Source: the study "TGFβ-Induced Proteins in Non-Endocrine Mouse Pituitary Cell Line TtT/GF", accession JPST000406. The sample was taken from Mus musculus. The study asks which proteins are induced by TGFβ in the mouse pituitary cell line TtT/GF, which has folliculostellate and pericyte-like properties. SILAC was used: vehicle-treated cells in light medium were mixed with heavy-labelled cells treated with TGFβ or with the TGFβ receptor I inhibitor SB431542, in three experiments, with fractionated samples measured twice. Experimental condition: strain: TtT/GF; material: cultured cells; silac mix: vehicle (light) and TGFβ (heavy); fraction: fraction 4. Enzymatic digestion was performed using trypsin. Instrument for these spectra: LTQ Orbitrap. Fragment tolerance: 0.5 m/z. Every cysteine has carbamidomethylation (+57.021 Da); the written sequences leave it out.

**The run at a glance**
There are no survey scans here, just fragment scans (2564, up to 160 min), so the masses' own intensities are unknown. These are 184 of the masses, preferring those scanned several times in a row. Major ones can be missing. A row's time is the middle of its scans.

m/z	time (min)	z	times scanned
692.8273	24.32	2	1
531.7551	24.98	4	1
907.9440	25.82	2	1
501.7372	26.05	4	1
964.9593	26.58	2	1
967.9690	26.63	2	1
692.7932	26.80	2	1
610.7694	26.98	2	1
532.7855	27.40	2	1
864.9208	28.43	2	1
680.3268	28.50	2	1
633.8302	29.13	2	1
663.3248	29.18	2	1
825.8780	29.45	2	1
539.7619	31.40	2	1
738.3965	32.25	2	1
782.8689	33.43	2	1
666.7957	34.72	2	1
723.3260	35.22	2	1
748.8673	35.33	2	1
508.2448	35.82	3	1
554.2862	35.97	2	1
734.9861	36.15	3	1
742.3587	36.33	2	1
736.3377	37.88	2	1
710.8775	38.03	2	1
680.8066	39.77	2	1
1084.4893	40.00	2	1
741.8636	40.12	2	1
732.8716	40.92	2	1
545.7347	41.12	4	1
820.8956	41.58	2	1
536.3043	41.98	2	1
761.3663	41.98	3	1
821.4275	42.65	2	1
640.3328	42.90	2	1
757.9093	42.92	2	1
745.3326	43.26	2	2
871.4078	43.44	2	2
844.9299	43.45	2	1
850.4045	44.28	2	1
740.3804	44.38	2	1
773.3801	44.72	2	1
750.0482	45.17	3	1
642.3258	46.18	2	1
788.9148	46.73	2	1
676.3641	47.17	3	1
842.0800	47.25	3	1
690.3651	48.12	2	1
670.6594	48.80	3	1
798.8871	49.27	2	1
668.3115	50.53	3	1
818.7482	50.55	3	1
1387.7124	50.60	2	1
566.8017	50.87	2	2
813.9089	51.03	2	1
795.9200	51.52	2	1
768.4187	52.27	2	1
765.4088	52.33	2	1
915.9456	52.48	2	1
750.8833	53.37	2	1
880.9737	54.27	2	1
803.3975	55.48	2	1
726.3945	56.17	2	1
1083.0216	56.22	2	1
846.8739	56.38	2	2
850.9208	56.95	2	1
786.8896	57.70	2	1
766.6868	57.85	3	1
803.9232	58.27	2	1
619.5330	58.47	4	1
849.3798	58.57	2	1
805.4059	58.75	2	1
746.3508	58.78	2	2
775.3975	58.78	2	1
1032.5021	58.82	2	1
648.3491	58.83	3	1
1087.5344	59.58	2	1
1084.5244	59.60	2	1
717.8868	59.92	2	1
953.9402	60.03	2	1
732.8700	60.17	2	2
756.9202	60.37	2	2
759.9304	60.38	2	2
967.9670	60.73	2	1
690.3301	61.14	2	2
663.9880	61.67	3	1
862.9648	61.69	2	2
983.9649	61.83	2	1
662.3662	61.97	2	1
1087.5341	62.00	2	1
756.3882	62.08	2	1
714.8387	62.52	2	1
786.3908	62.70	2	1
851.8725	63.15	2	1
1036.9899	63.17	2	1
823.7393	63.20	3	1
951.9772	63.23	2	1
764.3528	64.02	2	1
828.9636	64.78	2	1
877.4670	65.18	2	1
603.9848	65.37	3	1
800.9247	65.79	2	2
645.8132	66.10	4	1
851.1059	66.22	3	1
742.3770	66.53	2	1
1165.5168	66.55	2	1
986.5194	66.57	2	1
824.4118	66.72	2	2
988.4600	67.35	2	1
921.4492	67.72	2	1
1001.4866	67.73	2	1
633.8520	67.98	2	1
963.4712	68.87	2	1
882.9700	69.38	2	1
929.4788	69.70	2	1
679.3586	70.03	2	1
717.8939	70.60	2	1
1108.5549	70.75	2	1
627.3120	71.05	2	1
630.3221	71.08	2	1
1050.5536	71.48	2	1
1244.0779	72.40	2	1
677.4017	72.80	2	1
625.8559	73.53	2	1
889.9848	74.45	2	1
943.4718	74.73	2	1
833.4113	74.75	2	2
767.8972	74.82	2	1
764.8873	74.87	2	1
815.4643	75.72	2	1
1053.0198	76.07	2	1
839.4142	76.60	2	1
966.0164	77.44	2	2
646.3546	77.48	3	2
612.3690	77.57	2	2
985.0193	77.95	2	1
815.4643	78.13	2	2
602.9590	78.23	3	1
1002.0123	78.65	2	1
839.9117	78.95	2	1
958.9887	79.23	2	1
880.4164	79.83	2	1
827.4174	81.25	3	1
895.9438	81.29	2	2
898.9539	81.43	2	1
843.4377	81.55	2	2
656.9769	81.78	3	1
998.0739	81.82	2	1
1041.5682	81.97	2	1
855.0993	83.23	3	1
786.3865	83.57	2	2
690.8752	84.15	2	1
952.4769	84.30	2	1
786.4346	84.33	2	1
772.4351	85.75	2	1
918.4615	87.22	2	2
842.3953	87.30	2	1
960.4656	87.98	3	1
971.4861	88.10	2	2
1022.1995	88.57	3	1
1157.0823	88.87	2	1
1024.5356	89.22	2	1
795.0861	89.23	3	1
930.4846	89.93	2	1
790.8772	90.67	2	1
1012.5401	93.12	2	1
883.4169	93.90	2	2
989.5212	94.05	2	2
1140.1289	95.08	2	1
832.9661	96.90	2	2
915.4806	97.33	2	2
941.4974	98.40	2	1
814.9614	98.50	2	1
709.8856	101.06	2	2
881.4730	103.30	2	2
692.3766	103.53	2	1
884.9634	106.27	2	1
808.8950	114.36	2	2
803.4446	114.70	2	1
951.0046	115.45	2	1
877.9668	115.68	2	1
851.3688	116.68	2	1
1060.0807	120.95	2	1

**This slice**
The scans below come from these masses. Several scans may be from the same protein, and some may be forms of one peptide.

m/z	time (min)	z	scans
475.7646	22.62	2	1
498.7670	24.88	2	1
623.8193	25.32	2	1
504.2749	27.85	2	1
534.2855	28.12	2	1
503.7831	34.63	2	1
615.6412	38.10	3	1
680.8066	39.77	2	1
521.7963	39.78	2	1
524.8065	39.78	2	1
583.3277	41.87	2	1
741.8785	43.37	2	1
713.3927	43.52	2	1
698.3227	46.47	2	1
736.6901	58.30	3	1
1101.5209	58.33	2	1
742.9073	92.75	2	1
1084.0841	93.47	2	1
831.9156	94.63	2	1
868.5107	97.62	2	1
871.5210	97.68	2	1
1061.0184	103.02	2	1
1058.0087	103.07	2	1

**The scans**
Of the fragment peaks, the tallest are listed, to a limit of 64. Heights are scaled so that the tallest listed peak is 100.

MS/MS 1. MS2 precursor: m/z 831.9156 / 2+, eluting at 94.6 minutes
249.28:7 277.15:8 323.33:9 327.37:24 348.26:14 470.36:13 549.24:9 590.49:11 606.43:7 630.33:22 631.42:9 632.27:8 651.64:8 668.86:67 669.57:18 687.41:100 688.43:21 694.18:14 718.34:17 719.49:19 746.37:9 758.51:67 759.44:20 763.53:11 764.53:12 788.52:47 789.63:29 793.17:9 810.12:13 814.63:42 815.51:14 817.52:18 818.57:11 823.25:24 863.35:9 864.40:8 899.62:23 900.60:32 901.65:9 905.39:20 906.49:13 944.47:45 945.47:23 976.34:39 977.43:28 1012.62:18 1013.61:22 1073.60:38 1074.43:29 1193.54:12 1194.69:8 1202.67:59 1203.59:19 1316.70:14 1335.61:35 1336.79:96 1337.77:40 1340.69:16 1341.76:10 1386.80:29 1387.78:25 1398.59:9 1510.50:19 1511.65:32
Rank 1: YIALEEWAGCFGIK[Label:13C(6)]
Confidence in the match: 0.99
Source protein: SPARC (Sparc, P07214)
Peak assignments:
b(2)	277.15
y(3)	323.33
b(3)	348.26
y(4)	470.36
b(5)	590.49
y(5)	630.33
y(5) isotope	631.42
y(6)	687.41
y(6) isotope	688.43
y(12)^2	694.18
b(6)	719.49
y(7)	758.51
y(7) isotope	759.44
p-H2O^2	823.25
b(7)	905.39
b(7) isotope	906.49
y(8)	944.47
y(8) isotope	945.47
b(8)	976.34
b(8) isotope	977.43
y(9)	1073.60
y(9) isotope	1074.43
b(10)	1193.54
b(10) isotope	1194.69
y(10)	1202.67
y(10) isotope	1203.59
b(11)	1340.69
b(11) isotope	1341.76
y(12)	1386.80
y(12) isotope	1387.78

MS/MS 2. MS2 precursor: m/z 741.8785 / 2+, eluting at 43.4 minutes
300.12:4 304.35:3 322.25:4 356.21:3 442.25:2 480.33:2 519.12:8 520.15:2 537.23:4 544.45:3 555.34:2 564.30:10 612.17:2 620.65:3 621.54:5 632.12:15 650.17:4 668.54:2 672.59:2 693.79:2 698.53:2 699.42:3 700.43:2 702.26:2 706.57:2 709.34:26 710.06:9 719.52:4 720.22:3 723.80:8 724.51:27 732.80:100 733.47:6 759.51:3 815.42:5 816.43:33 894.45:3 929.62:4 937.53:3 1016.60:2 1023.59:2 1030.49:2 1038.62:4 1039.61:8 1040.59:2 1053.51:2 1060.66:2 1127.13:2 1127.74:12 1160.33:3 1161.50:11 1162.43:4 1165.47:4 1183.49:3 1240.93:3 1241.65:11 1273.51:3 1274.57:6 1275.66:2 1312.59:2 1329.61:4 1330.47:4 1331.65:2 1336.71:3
Rank 1: QINPTLGSQEDFK[Label:13C(6)]
Confidence in the match: 0.99
Source protein: Amino acid transporter heavy chain SLC3A2 (Slc3a2, P10852)
Peak assignments:
y(2)	300.12
b(3)	356.21
b(5)-NH3	537.23
y(4)	544.45
y(10)^2	564.30
y(11)^2	621.54
b(7)-H2O	706.57
b(7)	724.51
p-H2O^2	732.80
y(6)	759.51
y(7)	816.43
y(8)	929.62
y(10)	1127.74
b(11)-H2O	1165.47
b(11)	1183.49
y(11)	1241.65
y(12)-H2O	1336.71

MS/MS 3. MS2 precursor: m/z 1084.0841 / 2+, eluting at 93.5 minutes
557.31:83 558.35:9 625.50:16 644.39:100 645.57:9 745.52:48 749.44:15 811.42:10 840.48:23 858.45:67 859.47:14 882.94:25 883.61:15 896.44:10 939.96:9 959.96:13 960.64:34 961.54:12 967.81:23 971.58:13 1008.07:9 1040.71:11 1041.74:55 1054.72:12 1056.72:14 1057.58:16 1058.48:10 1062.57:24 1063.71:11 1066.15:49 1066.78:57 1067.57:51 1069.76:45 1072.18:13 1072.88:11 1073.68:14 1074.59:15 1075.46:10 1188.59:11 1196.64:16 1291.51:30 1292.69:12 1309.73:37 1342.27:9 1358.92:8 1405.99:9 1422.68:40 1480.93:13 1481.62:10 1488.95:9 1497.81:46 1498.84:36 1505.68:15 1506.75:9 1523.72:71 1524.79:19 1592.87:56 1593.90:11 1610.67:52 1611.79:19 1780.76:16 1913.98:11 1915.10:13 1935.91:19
Rank 1: NLQVALEQAQTILTSPEVGR
Confidence in the match: 0.90
Source protein: Nesprin-1 (Syne1, Q6ZWR6)
Peak assignments:
y(5)	557.31
y(5) isotope	558.35
y(6)	644.39
y(6) isotope	645.57
y(7)	745.52
y(8)-H2O	840.48
y(8)	858.45
y(8) isotope	859.47
b(8)	896.44
y(9)	971.58
b(11)	1196.64
b(12)	1309.73
b(13)	1422.68
b(14)-H2O	1505.68
b(14)-H2O isotope	1506.75
b(14)	1523.72
b(14) isotope	1524.79
b(15)-H2O	1592.87
b(15)-H2O isotope	1593.90
b(15)	1610.67
b(15) isotope	1611.79
b(18)	1935.91

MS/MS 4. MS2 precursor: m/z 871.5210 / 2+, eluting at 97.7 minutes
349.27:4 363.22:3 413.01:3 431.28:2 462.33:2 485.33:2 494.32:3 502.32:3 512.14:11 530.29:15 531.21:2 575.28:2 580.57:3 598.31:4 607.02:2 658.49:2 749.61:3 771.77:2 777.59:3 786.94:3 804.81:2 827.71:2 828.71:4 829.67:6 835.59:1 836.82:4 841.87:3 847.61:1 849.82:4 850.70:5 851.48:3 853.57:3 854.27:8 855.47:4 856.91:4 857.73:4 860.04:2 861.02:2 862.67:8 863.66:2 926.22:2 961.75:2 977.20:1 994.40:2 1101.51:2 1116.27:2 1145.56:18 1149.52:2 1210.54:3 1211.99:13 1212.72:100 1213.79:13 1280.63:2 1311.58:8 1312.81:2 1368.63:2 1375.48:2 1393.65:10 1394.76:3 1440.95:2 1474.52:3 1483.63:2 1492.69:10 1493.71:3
Rank 1: TSLEVPEINALLLVPK[Label:13C(6)]
Confidence in the match: 0.99
Source protein: THO complex subunit 6 homolog (Thoc6, Q5U4D9)
Peak assignments:
y(3)	349.27
b(4)-H2O	413.01
b(4)	431.28
y(4)	462.33
a(5)	502.32
b(5)-H2O	512.14
b(5)	530.29
b(5) isotope	531.21
y(5)	575.28
y(11)^2	607.02
y(14)^2	777.59
b(11)-H2O	1149.52
y(11)	1212.72
y(11) isotope	1213.79
b(12)	1280.63
y(12)	1311.58
b(13)	1393.65
b(13) isotope	1394.76
y(13)	1440.95
b(14)	1492.69
b(14) isotope	1493.71

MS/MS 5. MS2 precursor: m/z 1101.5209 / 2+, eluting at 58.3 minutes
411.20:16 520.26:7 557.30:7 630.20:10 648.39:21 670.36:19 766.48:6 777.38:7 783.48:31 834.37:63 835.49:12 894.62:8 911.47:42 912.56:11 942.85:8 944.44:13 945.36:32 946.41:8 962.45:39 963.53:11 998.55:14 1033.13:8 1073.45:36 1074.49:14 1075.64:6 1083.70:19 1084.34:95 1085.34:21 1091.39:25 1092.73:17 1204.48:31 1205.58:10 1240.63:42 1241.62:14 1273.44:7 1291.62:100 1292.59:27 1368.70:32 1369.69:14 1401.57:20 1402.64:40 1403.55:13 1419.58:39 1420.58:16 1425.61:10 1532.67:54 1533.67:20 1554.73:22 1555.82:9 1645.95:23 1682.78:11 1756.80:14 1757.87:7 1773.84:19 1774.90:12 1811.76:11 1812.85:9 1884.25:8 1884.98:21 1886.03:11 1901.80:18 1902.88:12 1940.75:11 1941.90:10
Rank 1: HYQQLLQSLEQGEQEESR
Confidence in the match: 0.99
Source protein: Plectin (Plec, Q9QXS1)
Peak assignments:
b(3)-H2O	411.20
y(4)	520.26
b(4)	557.30
y(5)-H2O	630.20
y(5)	648.39
b(5)	670.36
b(6)-NH3	766.48
y(6)	777.38
b(6)	783.48
y(7)	834.37
y(7) isotope	835.49
b(7)	911.47
b(7) isotope	912.56
y(8)-H2O	944.44
y(8)-NH3	945.36
y(8)-NH3 isotope	946.41
y(8)	962.45
y(8) isotope	963.53
b(8)	998.55
y(17)^2	1033.13
y(9)	1091.39
p-H2O^2	1092.73
y(10)	1204.48
y(10) isotope	1205.58
b(10)	1240.63
b(10) isotope	1241.62
y(11)-H2O	1273.44
y(11)	1291.62
y(11) isotope	1292.59
b(11)	1368.70
b(11) isotope	1369.69
y(12)-H2O	1401.57
y(12)-NH3	1402.64
y(12)-NH3 isotope	1403.55
y(12)	1419.58
y(12) isotope	1420.58
b(12)	1425.61
y(13)	1532.67
y(13) isotope	1533.67
b(13)	1554.73
b(13) isotope	1555.82
y(14)	1645.95
b(14)	1682.78
y(15)-NH3	1756.80
y(15)-NH3 isotope	1757.87
y(15)	1773.84
y(15) isotope	1774.90
b(15)	1811.76
b(15) isotope	1812.85
y(16)-NH3	1884.98
y(16)-NH3 isotope	1886.03
y(16)	1901.80
y(16) isotope	1902.88

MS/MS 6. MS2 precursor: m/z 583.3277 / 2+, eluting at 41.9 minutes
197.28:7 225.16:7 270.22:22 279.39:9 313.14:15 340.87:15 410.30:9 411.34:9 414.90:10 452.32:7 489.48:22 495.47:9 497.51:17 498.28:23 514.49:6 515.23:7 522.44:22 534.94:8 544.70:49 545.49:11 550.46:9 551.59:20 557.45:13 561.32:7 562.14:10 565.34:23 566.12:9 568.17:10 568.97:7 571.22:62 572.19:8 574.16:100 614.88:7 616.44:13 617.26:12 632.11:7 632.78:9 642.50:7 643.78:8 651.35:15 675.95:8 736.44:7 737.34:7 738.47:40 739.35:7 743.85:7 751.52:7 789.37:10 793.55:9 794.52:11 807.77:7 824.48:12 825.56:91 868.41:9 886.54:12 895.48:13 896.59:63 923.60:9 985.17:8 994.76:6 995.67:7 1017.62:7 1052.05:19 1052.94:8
Rank 1: IGVASSEELVR[Label:13C(6)]
Confidence in the match: 0.99
Source protein: Synaptosomal-associated protein 29 (Snap29, Q9ERB0)
Peak assignments:
b(3)	270.22
b(5)-H2O	410.30
y(9)^2 or b(6)-NH3	498.28
b(6)	515.23
y(4)	522.44
p-H2O^2	574.16
a(7)	616.44
y(5)	651.35
y(6)	738.47
y(6) isotope	739.35
y(7)	825.56
b(9)-H2O	868.41
b(9)	886.54
y(8)	896.59
y(9)	995.67

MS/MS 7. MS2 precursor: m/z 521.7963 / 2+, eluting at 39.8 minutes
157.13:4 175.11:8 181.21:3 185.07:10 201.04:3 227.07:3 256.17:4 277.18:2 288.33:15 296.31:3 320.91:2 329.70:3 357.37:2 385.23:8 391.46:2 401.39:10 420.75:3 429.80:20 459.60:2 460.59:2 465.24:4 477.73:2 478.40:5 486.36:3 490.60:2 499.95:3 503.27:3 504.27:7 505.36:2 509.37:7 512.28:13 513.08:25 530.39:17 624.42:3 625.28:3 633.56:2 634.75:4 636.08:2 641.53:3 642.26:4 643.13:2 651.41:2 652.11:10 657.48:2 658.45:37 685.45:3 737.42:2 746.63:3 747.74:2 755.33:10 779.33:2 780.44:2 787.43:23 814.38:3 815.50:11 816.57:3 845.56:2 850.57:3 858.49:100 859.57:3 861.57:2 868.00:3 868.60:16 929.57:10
Rank 1: LAAEQELIR
Confidence in the match: 0.99
Source protein: Plectin (Plec, Q9QXS1)
Peak assignments:
y(1)	175.11
b(2)	185.07
b(3)	256.17
y(2)	288.33
b(4)	385.23
y(3)	401.39
y(7)^2	429.80
y(4)	530.39
b(6)-H2O	624.42
b(6)-NH3	625.28
b(6)	642.26
y(5)	658.45
b(7)-H2O	737.42
b(7)	755.33
y(6)	787.43
b(8)-H2O	850.57
y(7)	858.49
y(7) isotope	859.57
b(8)	868.60
y(8)	929.57

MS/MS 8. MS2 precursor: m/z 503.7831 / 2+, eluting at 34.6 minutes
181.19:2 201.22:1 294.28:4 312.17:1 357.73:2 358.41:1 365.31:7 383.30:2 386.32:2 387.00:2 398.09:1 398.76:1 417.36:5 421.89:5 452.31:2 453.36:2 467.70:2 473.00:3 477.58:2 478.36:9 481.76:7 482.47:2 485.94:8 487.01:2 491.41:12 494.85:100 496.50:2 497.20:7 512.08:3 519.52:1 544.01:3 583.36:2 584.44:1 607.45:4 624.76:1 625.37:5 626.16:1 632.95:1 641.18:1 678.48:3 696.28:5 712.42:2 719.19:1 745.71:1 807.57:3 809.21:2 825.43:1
Rank 1: QAEAELALR[Label:13C(6)]
Confidence in the match: 0.99
Source protein: Plectin (Plec, Q9QXS1)
Peak assignments:
y(2)	294.28
y(3)	365.31
y(4)	478.36
p-H2O^2	494.85
y(5)	607.45
b(6)-NH3	625.37
y(6)	678.48
b(7)-NH3	696.28
y(7)	807.57

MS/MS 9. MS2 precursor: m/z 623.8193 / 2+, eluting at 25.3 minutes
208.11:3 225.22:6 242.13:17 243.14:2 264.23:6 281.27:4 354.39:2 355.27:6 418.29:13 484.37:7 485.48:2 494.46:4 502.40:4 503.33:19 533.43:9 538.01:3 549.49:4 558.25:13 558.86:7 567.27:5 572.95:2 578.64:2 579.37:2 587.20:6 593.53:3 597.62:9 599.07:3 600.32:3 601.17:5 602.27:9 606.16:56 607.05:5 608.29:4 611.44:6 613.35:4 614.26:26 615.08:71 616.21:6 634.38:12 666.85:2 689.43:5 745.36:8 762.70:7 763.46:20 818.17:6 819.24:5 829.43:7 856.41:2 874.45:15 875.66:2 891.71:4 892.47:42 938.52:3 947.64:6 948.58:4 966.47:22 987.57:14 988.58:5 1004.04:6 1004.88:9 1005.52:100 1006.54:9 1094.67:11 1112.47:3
Rank 1: LQLEETDHQK[Label:13C(6)]
Confidence in the match: 0.99
Source protein: Plectin (Plec, Q9QXS1)
Peak assignments:
b(2)-NH3	225.22
b(2)	242.13
y(2)-NH3	264.23
y(2)	281.27
b(3)	355.27
y(3)	418.29
b(4)	484.37
b(4) isotope	485.48
y(8)^2	503.33
y(4)	533.43
b(5)	613.35
p-H2O^2	615.08
y(5)	634.38
y(6)-H2O	745.36
y(6)	763.46
b(7)	829.43
y(7)-H2O	874.45
y(7)	892.47
a(8)	938.52
b(8)	966.47
y(8)-H2O	987.57
y(8)	1005.52
y(8) isotope	1006.54
b(9)	1094.67

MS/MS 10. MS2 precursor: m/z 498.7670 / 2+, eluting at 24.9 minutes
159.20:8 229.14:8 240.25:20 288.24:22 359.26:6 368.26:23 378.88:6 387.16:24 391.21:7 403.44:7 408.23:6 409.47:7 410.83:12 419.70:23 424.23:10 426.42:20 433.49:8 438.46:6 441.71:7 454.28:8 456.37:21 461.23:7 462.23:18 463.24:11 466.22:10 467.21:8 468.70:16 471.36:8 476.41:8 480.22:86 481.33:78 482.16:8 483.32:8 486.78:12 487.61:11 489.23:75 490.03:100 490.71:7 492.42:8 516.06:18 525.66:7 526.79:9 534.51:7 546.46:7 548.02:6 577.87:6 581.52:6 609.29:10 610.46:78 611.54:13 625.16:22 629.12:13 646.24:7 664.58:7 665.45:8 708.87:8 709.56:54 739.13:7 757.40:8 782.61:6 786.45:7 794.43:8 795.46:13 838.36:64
Rank 1: SAEVELQSK[Label:13C(6)]
Confidence in the match: 0.99
Source protein: Plectin (Plec, Q9QXS1)
Peak assignments:
b(2)	159.20
y(2)	240.25
b(3)	288.24
a(4)	359.26
y(3)	368.26
b(4)	387.16
y(7)^2	419.70
y(4)	481.33
y(4) isotope	482.16
p-H2O^2	490.03
b(5)	516.06
y(5)	610.46
y(5) isotope	611.54
y(6)	709.56
b(7)	757.40
y(7)	838.36

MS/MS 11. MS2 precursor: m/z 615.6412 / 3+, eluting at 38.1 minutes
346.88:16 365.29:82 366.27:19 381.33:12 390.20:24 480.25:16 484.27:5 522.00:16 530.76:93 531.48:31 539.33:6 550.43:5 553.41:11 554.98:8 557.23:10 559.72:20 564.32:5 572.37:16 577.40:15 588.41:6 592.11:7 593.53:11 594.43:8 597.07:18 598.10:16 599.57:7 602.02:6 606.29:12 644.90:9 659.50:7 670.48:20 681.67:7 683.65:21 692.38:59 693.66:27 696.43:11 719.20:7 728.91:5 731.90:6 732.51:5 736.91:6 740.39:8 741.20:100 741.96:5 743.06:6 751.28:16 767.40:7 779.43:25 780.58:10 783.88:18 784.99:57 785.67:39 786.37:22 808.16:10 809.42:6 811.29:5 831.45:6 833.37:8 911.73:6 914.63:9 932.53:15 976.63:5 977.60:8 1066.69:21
Rank 1: SGK[Label:13C(6)]YDLDFK[Label:13C(6)]SPDDPSR[Label:13C(6)]
Confidence in the match: 0.99
Source protein: Alpha-enolase (Eno1, P17182)
Peak assignments:
y(6)^2	346.88
y(3)	365.29
y(3) isotope	366.27
y(7)^2	390.20
y(4)	480.25
y(9)-H2O^2	522.00
y(9)^2	530.76
b(5)-H2O	539.33
b(5)	557.23
b(10)^2 or y(5)-H2O	577.40
y(10)^2	588.41
y(11)^2	644.90
b(6)	670.48
b(12)^2	683.65
y(6)	692.38
b(13)^2	741.20
b(7)-H2O	767.40
y(7)	779.43
y(7) isotope	780.58
y(13)^2	783.88
b(7)	785.67
b(8)	932.53
b(9)	1066.69

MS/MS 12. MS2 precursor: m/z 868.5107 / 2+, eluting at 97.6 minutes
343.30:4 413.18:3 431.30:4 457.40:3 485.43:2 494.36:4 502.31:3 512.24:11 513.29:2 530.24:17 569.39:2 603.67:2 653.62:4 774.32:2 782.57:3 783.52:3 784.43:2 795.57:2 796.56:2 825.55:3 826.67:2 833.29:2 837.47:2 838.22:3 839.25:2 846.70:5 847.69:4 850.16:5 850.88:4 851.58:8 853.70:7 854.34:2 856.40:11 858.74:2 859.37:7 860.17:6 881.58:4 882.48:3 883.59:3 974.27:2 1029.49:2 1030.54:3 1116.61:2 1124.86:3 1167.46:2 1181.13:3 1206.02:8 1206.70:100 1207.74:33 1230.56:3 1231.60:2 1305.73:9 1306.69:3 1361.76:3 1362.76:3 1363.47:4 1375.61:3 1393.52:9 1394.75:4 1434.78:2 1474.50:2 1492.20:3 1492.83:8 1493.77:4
Against scan 4, the neutral mass is about 6.02 Da lighter. Recurring here: that scan's b(4), b(5) and b(14). Shifted by that mass: scan 4's y(3) to 343.30, y(5) to 569.39, y(11) to 1206.70, y(12) to 1305.73, y(13) to 1434.78.
Rank 1: TSLEVPEINALLLVPK
Confidence in the match: 0.90
Source protein: THO complex subunit 6 homolog (Thoc6, Q5U4D9)
Peak assignments:
y(3)	343.30
b(4)-H2O	413.18
b(4)	431.30
a(5)	502.31
b(5)-H2O	512.24
b(5)-H2O isotope	513.29
b(5)	530.24
y(5)	569.39
b(8)-H2O	851.58
b(11)	1167.46
y(11)	1206.70
y(11) isotope	1207.74
y(12)	1305.73
y(12) isotope	1306.69
y(13)	1434.78
b(14)	1492.83
b(14) isotope	1493.77

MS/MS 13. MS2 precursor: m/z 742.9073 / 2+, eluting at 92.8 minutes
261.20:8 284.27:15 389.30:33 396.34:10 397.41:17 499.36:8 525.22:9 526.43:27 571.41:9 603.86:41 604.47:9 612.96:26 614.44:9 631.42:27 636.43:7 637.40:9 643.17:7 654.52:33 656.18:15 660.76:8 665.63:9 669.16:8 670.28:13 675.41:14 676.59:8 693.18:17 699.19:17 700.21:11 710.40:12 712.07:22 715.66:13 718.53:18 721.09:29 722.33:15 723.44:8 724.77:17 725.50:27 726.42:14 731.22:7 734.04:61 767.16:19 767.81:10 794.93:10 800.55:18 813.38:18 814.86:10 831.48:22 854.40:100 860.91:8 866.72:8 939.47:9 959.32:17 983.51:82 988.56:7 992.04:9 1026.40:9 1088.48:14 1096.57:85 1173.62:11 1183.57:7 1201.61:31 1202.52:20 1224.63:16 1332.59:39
Rank 1: FLQLESLQELMK[Label:13C(6)]
Confidence in the match: 0.99
Source protein: Golgi-specific brefeldin A-resistance guanine nucleotide exchange factor 1 (Gbf1, Q6DFZ1)
Peak assignments:
b(2)	261.20
y(2)	284.27
b(3)	389.30
y(3)	397.41
y(4)	526.43
y(10)-H2O^2	603.86
y(10)^2	612.96
b(5)-NH3	614.44
b(5)	631.42
y(5)-H2O	636.43
y(5)-NH3	637.40
y(5)	654.52
y(11)^2	669.16
b(6)	718.53
p-H2O^2	734.04
b(7)-H2O	813.38
b(7)	831.48
y(7)	854.40
b(8)	959.32
y(8)	983.51
b(9)	1088.48
y(9)	1096.57
b(10)-H2O	1183.57
b(10)	1201.61
b(10) isotope	1202.52
y(10)	1224.63
b(11)	1332.59

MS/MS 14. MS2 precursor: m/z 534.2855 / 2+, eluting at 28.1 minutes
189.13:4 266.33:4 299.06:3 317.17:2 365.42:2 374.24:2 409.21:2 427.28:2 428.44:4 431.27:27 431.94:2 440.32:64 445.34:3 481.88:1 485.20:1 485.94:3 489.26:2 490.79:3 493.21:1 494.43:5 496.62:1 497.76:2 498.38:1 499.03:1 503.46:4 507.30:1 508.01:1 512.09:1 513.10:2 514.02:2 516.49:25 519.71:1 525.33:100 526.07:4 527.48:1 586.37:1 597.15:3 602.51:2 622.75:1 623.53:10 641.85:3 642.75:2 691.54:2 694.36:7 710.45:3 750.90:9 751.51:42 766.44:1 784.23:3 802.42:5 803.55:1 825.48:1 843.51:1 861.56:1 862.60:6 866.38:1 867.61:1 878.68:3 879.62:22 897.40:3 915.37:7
Rank 1: STQGAEEVLK[Label:13C(6)]
Confidence in the match: 0.99
Source protein: Plectin (Plec, Q9QXS1)
Peak assignments:
b(2)	189.13
y(2)	266.33
b(3)	317.17
b(4)	374.24
b(5)-H2O	427.28
y(8)-H2O^2	431.27
y(8)^2	440.32
b(5)	445.34
y(4)	494.43
p-H2O^2	525.33
y(5)	623.53
y(7)	751.51
b(8)	802.42
b(8) isotope	803.55
y(8)-NH3	862.60
y(8)	879.62

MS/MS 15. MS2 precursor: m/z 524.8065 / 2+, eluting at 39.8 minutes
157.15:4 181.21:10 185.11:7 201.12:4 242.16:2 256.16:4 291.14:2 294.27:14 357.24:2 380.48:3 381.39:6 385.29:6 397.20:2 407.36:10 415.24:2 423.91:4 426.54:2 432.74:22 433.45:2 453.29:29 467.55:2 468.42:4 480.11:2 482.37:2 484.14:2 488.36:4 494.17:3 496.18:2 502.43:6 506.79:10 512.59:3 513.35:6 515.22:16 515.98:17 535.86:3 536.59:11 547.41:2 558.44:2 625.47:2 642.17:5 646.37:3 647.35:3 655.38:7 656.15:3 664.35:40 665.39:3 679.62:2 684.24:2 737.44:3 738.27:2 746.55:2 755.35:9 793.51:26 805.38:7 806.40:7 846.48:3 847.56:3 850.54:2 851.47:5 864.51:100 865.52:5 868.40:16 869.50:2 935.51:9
Compared with scan 7, the neutral mass is about 6.02 Da heavier. The peaks in common include scan 7's b(2), b(3), b(4), b(7) and b(8). Moved by the same mass: scan 7's y(1) to 181.21, y(2) to 294.27, y(3) to 407.36, y(5) to 664.35, y(6) to 793.51.
Rank 1: LAAEQELIR[Label:13C(6)]
Confidence in the match: 0.99
Source protein: Plectin (Plec, Q9QXS1)
Peak assignments:
a(2)	157.15
y(1)	181.21
b(2)	185.11
b(3)	256.16
y(2)	294.27
b(4)	385.29
y(3)	407.36
y(7)^2	432.74
y(8)^2	468.42
b(5)-NH3	496.18
b(5)	513.35
p-H2O^2	515.98
y(5)-H2O	646.37
y(5)	664.35
y(5) isotope	665.39
b(7)-H2O	737.44
b(7)	755.35
y(6)	793.51
y(7)-H2O	846.48
b(8)-H2O	850.54
b(8)-NH3	851.47
y(7)	864.51
y(7) isotope	865.52
b(8)	868.40
b(8) isotope	869.50
y(8)	935.51

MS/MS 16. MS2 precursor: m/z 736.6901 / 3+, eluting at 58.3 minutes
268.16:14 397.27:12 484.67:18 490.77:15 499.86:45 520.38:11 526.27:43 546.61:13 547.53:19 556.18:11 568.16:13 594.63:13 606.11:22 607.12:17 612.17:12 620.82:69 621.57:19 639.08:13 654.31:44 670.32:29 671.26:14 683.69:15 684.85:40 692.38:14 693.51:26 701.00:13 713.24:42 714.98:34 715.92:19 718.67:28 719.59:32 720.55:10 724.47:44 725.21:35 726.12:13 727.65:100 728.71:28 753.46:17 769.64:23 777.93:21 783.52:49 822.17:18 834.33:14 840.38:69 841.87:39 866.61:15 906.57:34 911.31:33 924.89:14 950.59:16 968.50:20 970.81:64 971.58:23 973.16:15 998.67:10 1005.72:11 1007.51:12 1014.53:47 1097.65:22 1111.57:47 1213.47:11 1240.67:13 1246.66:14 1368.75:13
Against scan 5, the neutral mass is about 6.02 Da heavier. Shared peaks include that scan's b(5), b(10) and b(11). Moved by the same mass: that scan's y(4) to 526.27, y(5) to 654.31, y(7) to 840.38, y(8) to 968.50.
Rank 1: HYQQLLQSLEQGEQEESR[Label:13C(6)]
Confidence in the match: 0.99
Source protein: Plectin (Plec, Q9QXS1)
Peak assignments:
y(2)	268.16
y(3)	397.27
y(8)^2	484.67
b(8)^2	499.86
y(4)	526.27
b(9)-H2O^2	547.53
b(9)^2	556.18
y(10)^2	606.11
b(10)^2	620.82
y(5)	654.31
b(5)	670.32
b(5) isotope	671.26
b(11)^2	684.85
y(12)^2 or b(12)^2	713.24
b(13)^2	777.93
b(6) or y(6)	783.52
y(7)	840.38
b(14)^2	841.87
b(15)^2	906.57
y(8)	968.50
b(16)^2	970.81
b(17)^2	1014.53
b(9)	1111.57
b(10)	1240.67
b(11)	1368.75

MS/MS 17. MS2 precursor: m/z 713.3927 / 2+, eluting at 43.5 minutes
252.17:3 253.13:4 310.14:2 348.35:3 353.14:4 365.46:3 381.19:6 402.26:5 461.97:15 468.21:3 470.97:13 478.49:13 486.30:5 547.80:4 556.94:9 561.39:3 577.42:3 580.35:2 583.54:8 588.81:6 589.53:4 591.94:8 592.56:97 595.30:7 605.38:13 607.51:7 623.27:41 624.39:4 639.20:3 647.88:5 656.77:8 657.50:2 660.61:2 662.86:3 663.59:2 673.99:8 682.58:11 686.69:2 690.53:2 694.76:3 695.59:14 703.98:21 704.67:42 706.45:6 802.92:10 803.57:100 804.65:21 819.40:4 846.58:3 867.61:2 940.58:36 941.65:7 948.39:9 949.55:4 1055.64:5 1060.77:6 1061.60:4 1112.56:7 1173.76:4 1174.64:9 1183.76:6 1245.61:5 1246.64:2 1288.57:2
Rank 1: LEAGDHPVELLAR[Label:13C(6)]
Confidence in the match: 0.99
Source protein: SPARC (Sparc, P07214)
Peak assignments:
y(2)	252.17
y(3)-NH3	348.35
b(4)-H2O	353.14
y(3)	365.46
y(7)^2	402.26
y(8)-H2O^2	461.97
b(5)-H2O	468.21
y(8)^2	470.97
y(4)	478.49
b(5)	486.30
y(10)^2	556.94
y(5)-H2O	589.53
y(11)^2	592.56
a(6)	595.30
b(6)-H2O	605.38
y(5)	607.51
b(6)	623.27
b(6) isotope	624.39
p-H2O^2	704.67
y(6)	706.45
y(7)	803.57
y(7) isotope	804.65
b(8)	819.40
y(8)	940.58
y(8) isotope	941.65
b(9)	948.39
b(9) isotope	949.55
y(9)	1055.64
y(10)	1112.56
b(11)	1174.64
y(11)	1183.76
b(12)	1245.61
b(12) isotope	1246.64

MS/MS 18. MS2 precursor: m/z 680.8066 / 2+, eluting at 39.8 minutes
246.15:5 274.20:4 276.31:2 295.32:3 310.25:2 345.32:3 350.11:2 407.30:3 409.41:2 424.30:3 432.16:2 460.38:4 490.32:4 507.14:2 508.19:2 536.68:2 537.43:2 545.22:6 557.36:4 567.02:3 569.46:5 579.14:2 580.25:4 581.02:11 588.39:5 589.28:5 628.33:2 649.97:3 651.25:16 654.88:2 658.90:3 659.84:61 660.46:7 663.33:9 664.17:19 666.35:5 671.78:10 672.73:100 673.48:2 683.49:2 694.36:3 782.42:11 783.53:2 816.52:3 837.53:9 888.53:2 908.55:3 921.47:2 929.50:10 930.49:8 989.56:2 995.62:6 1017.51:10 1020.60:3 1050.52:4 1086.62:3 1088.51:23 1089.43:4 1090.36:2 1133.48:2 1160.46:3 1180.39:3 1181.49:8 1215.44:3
Rank 1: AEACFVNCVER[Label:13C(6)]
Confidence in the match: 0.99
Source protein: Mitochondrial import inner membrane translocase subunit Tim8 A (Timm8a1, Q9WVA2)
Peak assignments:
y(2)	310.25
y(3)	409.41
b(4)	432.16
y(4)	569.46
b(5)	579.14
y(9)^2	581.02
b(6)-H2O	660.46
y(5)-NH3	666.35
p-H2O^2	671.78
p-NH3^2	672.73
y(5)	683.49
y(6)	782.42
y(6) isotope	783.53
y(7)	929.50
y(9)	1160.46
b(10)	1180.39

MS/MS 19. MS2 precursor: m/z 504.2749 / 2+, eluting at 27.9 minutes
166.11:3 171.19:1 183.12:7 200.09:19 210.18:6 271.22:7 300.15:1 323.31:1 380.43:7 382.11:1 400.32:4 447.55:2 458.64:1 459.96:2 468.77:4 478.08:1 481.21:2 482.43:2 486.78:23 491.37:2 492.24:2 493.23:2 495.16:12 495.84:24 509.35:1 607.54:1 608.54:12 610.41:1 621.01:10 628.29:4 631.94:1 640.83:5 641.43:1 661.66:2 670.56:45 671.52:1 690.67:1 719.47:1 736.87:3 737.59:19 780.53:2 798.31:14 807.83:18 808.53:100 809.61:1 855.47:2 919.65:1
Rank 1: AQAEVEGLGK[Label:13C(6)]
Confidence in the match: 0.99
Source protein: Plectin (Plec, Q9QXS1)
Peak assignments:
b(2)-NH3	183.12
b(2)	200.09
y(2)	210.18
b(3)	271.22
y(4)	380.43
b(4)	400.32
y(9)^2	468.77
b(5)-H2O	481.21
p-H2O^2	495.16
y(6)	608.54
b(6)	628.29
y(7)	737.59
b(8)	798.31
y(8)	808.53
y(8) isotope	809.61
b(9)	855.47

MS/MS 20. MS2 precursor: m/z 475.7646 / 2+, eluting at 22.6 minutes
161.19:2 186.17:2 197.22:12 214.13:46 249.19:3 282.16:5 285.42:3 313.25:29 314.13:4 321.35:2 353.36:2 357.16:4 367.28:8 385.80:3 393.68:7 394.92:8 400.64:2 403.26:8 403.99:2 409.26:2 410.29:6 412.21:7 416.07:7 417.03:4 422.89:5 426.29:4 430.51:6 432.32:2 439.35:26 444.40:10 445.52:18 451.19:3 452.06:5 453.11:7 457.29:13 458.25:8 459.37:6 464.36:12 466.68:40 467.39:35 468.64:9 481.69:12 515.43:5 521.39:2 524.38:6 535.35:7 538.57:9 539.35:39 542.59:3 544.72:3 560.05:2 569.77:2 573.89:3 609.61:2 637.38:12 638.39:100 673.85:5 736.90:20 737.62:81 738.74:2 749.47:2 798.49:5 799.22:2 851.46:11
Rank 1: VNVVEQEK[Label:13C(6)]
Confidence in the match: 0.99
Source protein: Alpha-enolase (Eno1, P17182)
Peak assignments:
a(2)	186.17
b(2)-NH3	197.22
b(2)	214.13
y(2)	282.16
b(3)	313.25
y(3)	410.29
b(4)	412.21
y(7)^2	426.29
p-H2O^2	466.68
y(4)-H2O	521.39
b(5)-NH3	524.38
y(4)	539.35
y(5)	638.39
y(6)	737.62
y(6) isotope	738.74
b(7)	798.49
y(7)	851.46

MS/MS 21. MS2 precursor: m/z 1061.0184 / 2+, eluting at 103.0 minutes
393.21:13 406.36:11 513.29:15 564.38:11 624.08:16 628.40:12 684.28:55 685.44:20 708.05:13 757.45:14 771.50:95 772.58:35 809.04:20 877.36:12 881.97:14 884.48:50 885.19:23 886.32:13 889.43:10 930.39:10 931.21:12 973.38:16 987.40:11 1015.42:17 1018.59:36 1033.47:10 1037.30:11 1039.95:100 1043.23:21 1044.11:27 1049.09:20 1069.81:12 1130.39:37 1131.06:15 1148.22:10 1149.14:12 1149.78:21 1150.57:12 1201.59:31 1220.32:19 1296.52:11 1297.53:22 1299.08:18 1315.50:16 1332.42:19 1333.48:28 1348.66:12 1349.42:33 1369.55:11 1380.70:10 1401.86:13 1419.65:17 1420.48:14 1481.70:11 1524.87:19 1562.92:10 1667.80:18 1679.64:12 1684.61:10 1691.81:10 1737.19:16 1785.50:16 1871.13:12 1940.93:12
Rank 1: AGTLSITEFADMLSGNAGGFR[Label:13C(6)]
Confidence in the match: 0.99
Source protein: Plectin (Plec, Q9QXS1)
Peak assignments:
y(5)	513.29
y(7)	684.28
y(7) isotope	685.44
y(8)	771.50
y(8) isotope	772.58
y(9)	884.48
b(10)-H2O	973.38
y(10)	1015.42
y(11)	1130.39
y(12)	1201.59
y(13)	1348.66
b(14)-H2O	1419.65
b(14)-H2O isotope	1420.48
b(17)	1679.64
y(16)	1691.81
b(20)	1940.93

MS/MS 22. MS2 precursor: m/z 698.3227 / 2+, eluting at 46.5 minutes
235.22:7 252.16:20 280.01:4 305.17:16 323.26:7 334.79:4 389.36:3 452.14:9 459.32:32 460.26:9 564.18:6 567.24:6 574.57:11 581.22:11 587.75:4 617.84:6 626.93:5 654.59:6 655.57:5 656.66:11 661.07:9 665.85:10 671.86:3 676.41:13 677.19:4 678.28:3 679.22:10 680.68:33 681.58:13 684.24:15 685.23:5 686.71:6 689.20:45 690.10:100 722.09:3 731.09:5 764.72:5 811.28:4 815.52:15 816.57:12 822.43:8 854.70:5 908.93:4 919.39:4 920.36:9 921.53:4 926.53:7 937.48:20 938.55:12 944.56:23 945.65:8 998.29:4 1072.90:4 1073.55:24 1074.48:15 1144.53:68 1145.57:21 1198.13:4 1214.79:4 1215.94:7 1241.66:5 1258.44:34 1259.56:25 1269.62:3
Rank 1: HNAEELQDFMR[Label:13C(6)]
Confidence in the match: 0.99
Source protein: RNA polymerase II-associated protein 3 (Rpap3, Q9D706)
Peak assignments:
b(2)-NH3	235.22
b(2)	252.16
b(3)-H2O	305.17
b(3)	323.26
b(4)	452.14
y(3)	459.32
y(3) isotope	460.26
b(5)-NH3	564.18
b(5)	581.22
b(6)-H2O	676.41
p-H2O^2	689.20
y(6)	815.52
b(7)	822.43
b(8)-H2O	919.39
b(8)-NH3	920.36
b(8)-NH3 isotope	921.53
y(7)-H2O	926.53
b(8)	937.48
b(8) isotope	938.55
y(7)	944.56
y(7) isotope	945.65
y(8)	1073.55
y(8) isotope	1074.48
y(9)	1144.53
y(9) isotope	1145.57
y(10)-NH3	1241.66
y(10)	1258.44
y(10) isotope	1259.56

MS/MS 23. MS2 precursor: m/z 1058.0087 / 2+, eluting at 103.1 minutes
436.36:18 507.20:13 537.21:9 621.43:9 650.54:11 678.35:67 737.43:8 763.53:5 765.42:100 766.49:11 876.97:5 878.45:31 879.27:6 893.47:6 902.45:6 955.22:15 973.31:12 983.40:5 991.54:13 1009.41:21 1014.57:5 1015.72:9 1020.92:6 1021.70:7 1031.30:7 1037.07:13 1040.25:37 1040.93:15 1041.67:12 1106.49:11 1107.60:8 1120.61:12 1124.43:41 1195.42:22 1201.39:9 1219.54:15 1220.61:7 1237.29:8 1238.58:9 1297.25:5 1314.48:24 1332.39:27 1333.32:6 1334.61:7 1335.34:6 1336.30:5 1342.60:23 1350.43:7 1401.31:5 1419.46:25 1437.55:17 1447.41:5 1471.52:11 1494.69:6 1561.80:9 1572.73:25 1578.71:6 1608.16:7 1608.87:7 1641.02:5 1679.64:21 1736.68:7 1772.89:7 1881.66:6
Compared with scan 21, the neutral mass is about 6.02 Da lighter. Recurring here: that scan's b(17). Moved by the same mass: scan 21's y(5) to 507.20, y(7) to 678.35, y(8) to 765.42, y(9) to 878.45, y(10) to 1009.41.
Rank 1: AGTLSITEFADMLSGNAGGFR
Confidence in the match: 0.99
Source protein: Plectin (Plec, Q9QXS1)
Peak assignments:
y(4)	436.36
y(5)	507.20
y(6)	621.43
y(7)	678.35
y(8)	765.42
y(8) isotope	766.49
y(9)	878.45
y(9) isotope	879.27
b(9)-H2O	902.45
b(10)-H2O	973.31
b(10)	991.54
y(10)	1009.41
b(11)	1106.49
b(11) isotope	1107.60
y(11)	1124.43
y(12)	1195.42
b(12)-H2O	1219.54
b(12)-H2O isotope	1220.61
y(13)	1342.60
b(13)	1350.43
b(14)	1437.55
y(14)	1471.52
b(15)	1494.69
y(15)	1572.73
b(16)	1608.87
b(17)	1679.64
b(18)	1736.68
y(17)	1772.89

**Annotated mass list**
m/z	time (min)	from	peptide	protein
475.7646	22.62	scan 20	VNVVEQEK[Label:13C(6)]	Eno1
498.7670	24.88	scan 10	SAEVELQSK[Label:13C(6)]	Plec
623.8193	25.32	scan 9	LQLEETDHQK[Label:13C(6)]	Plec
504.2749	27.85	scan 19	AQAEVEGLGK[Label:13C(6)]	Plec
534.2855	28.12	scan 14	STQGAEEVLK[Label:13C(6)]	Plec
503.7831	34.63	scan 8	QAEAELALR[Label:13C(6)]	Plec
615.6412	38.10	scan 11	SGK[Label:13C(6)]YDLDFK[Label:13C(6)]SPDDPSR[Label:13C(6)]	Eno1
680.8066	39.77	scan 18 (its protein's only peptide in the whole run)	AEACFVNCVER[Label:13C(6)]	Timm8a1 (rests on one peptide)
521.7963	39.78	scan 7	LAAEQELIR	Plec
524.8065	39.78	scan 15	LAAEQELIR[Label:13C(6)]	Plec
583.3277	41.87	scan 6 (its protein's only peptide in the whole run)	IGVASSEELVR[Label:13C(6)]	Snap29 (rests on one peptide)
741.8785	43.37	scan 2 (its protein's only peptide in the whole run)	QINPTLGSQEDFK[Label:13C(6)]	Slc3a2 (rests on one peptide)
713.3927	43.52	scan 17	LEAGDHPVELLAR[Label:13C(6)]	Sparc
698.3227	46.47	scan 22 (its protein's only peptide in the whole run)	HNAEELQDFMR[Label:13C(6)]	Rpap3 (rests on one peptide)
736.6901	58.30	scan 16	HYQQLLQSLEQGEQEESR[Label:13C(6)]	Plec
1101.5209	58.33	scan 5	HYQQLLQSLEQGEQEESR	Plec
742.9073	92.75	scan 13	FLQLESLQELMK[Label:13C(6)]	Gbf1
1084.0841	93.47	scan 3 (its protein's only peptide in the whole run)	NLQVALEQAQTILTSPEVGR	Syne1 (rests on one peptide)
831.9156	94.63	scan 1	YIALEEWAGCFGIK[Label:13C(6)]	Sparc
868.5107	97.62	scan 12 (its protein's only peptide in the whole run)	TSLEVPEINALLLVPK	Thoc6 (rests on one peptide)
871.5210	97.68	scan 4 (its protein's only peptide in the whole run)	TSLEVPEINALLLVPK[Label:13C(6)]	Thoc6 (rests on one peptide)
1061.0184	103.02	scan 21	AGTLSITEFADMLSGNAGGFR[Label:13C(6)]	Plec
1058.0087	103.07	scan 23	AGTLSITEFADMLSGNAGGFR	Plec

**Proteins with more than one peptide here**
- Scans 1 and 17: 2 peptides of SPARC (Sparc, P07214). These scans cover residues 205-217 and 279-292 of its 302 residues.
- Scans 5, 7, 8, 9, 10, 14, 15, 16, 19, 21 and 23: 8 peptides of Plectin (Plec, Q9QXS1). These scans cover residues 1109-1126, 1174-1183, 1242-1251, 1657-1665, 1718-1726, 1854-1862, 2338-2347 and 4368-4388 of its 4691 residues.
- Scans 11 and 20: 2 peptides of Alpha-enolase (Eno1, P17182). These scans cover residues 82-89 and 254-269 of its 434 residues.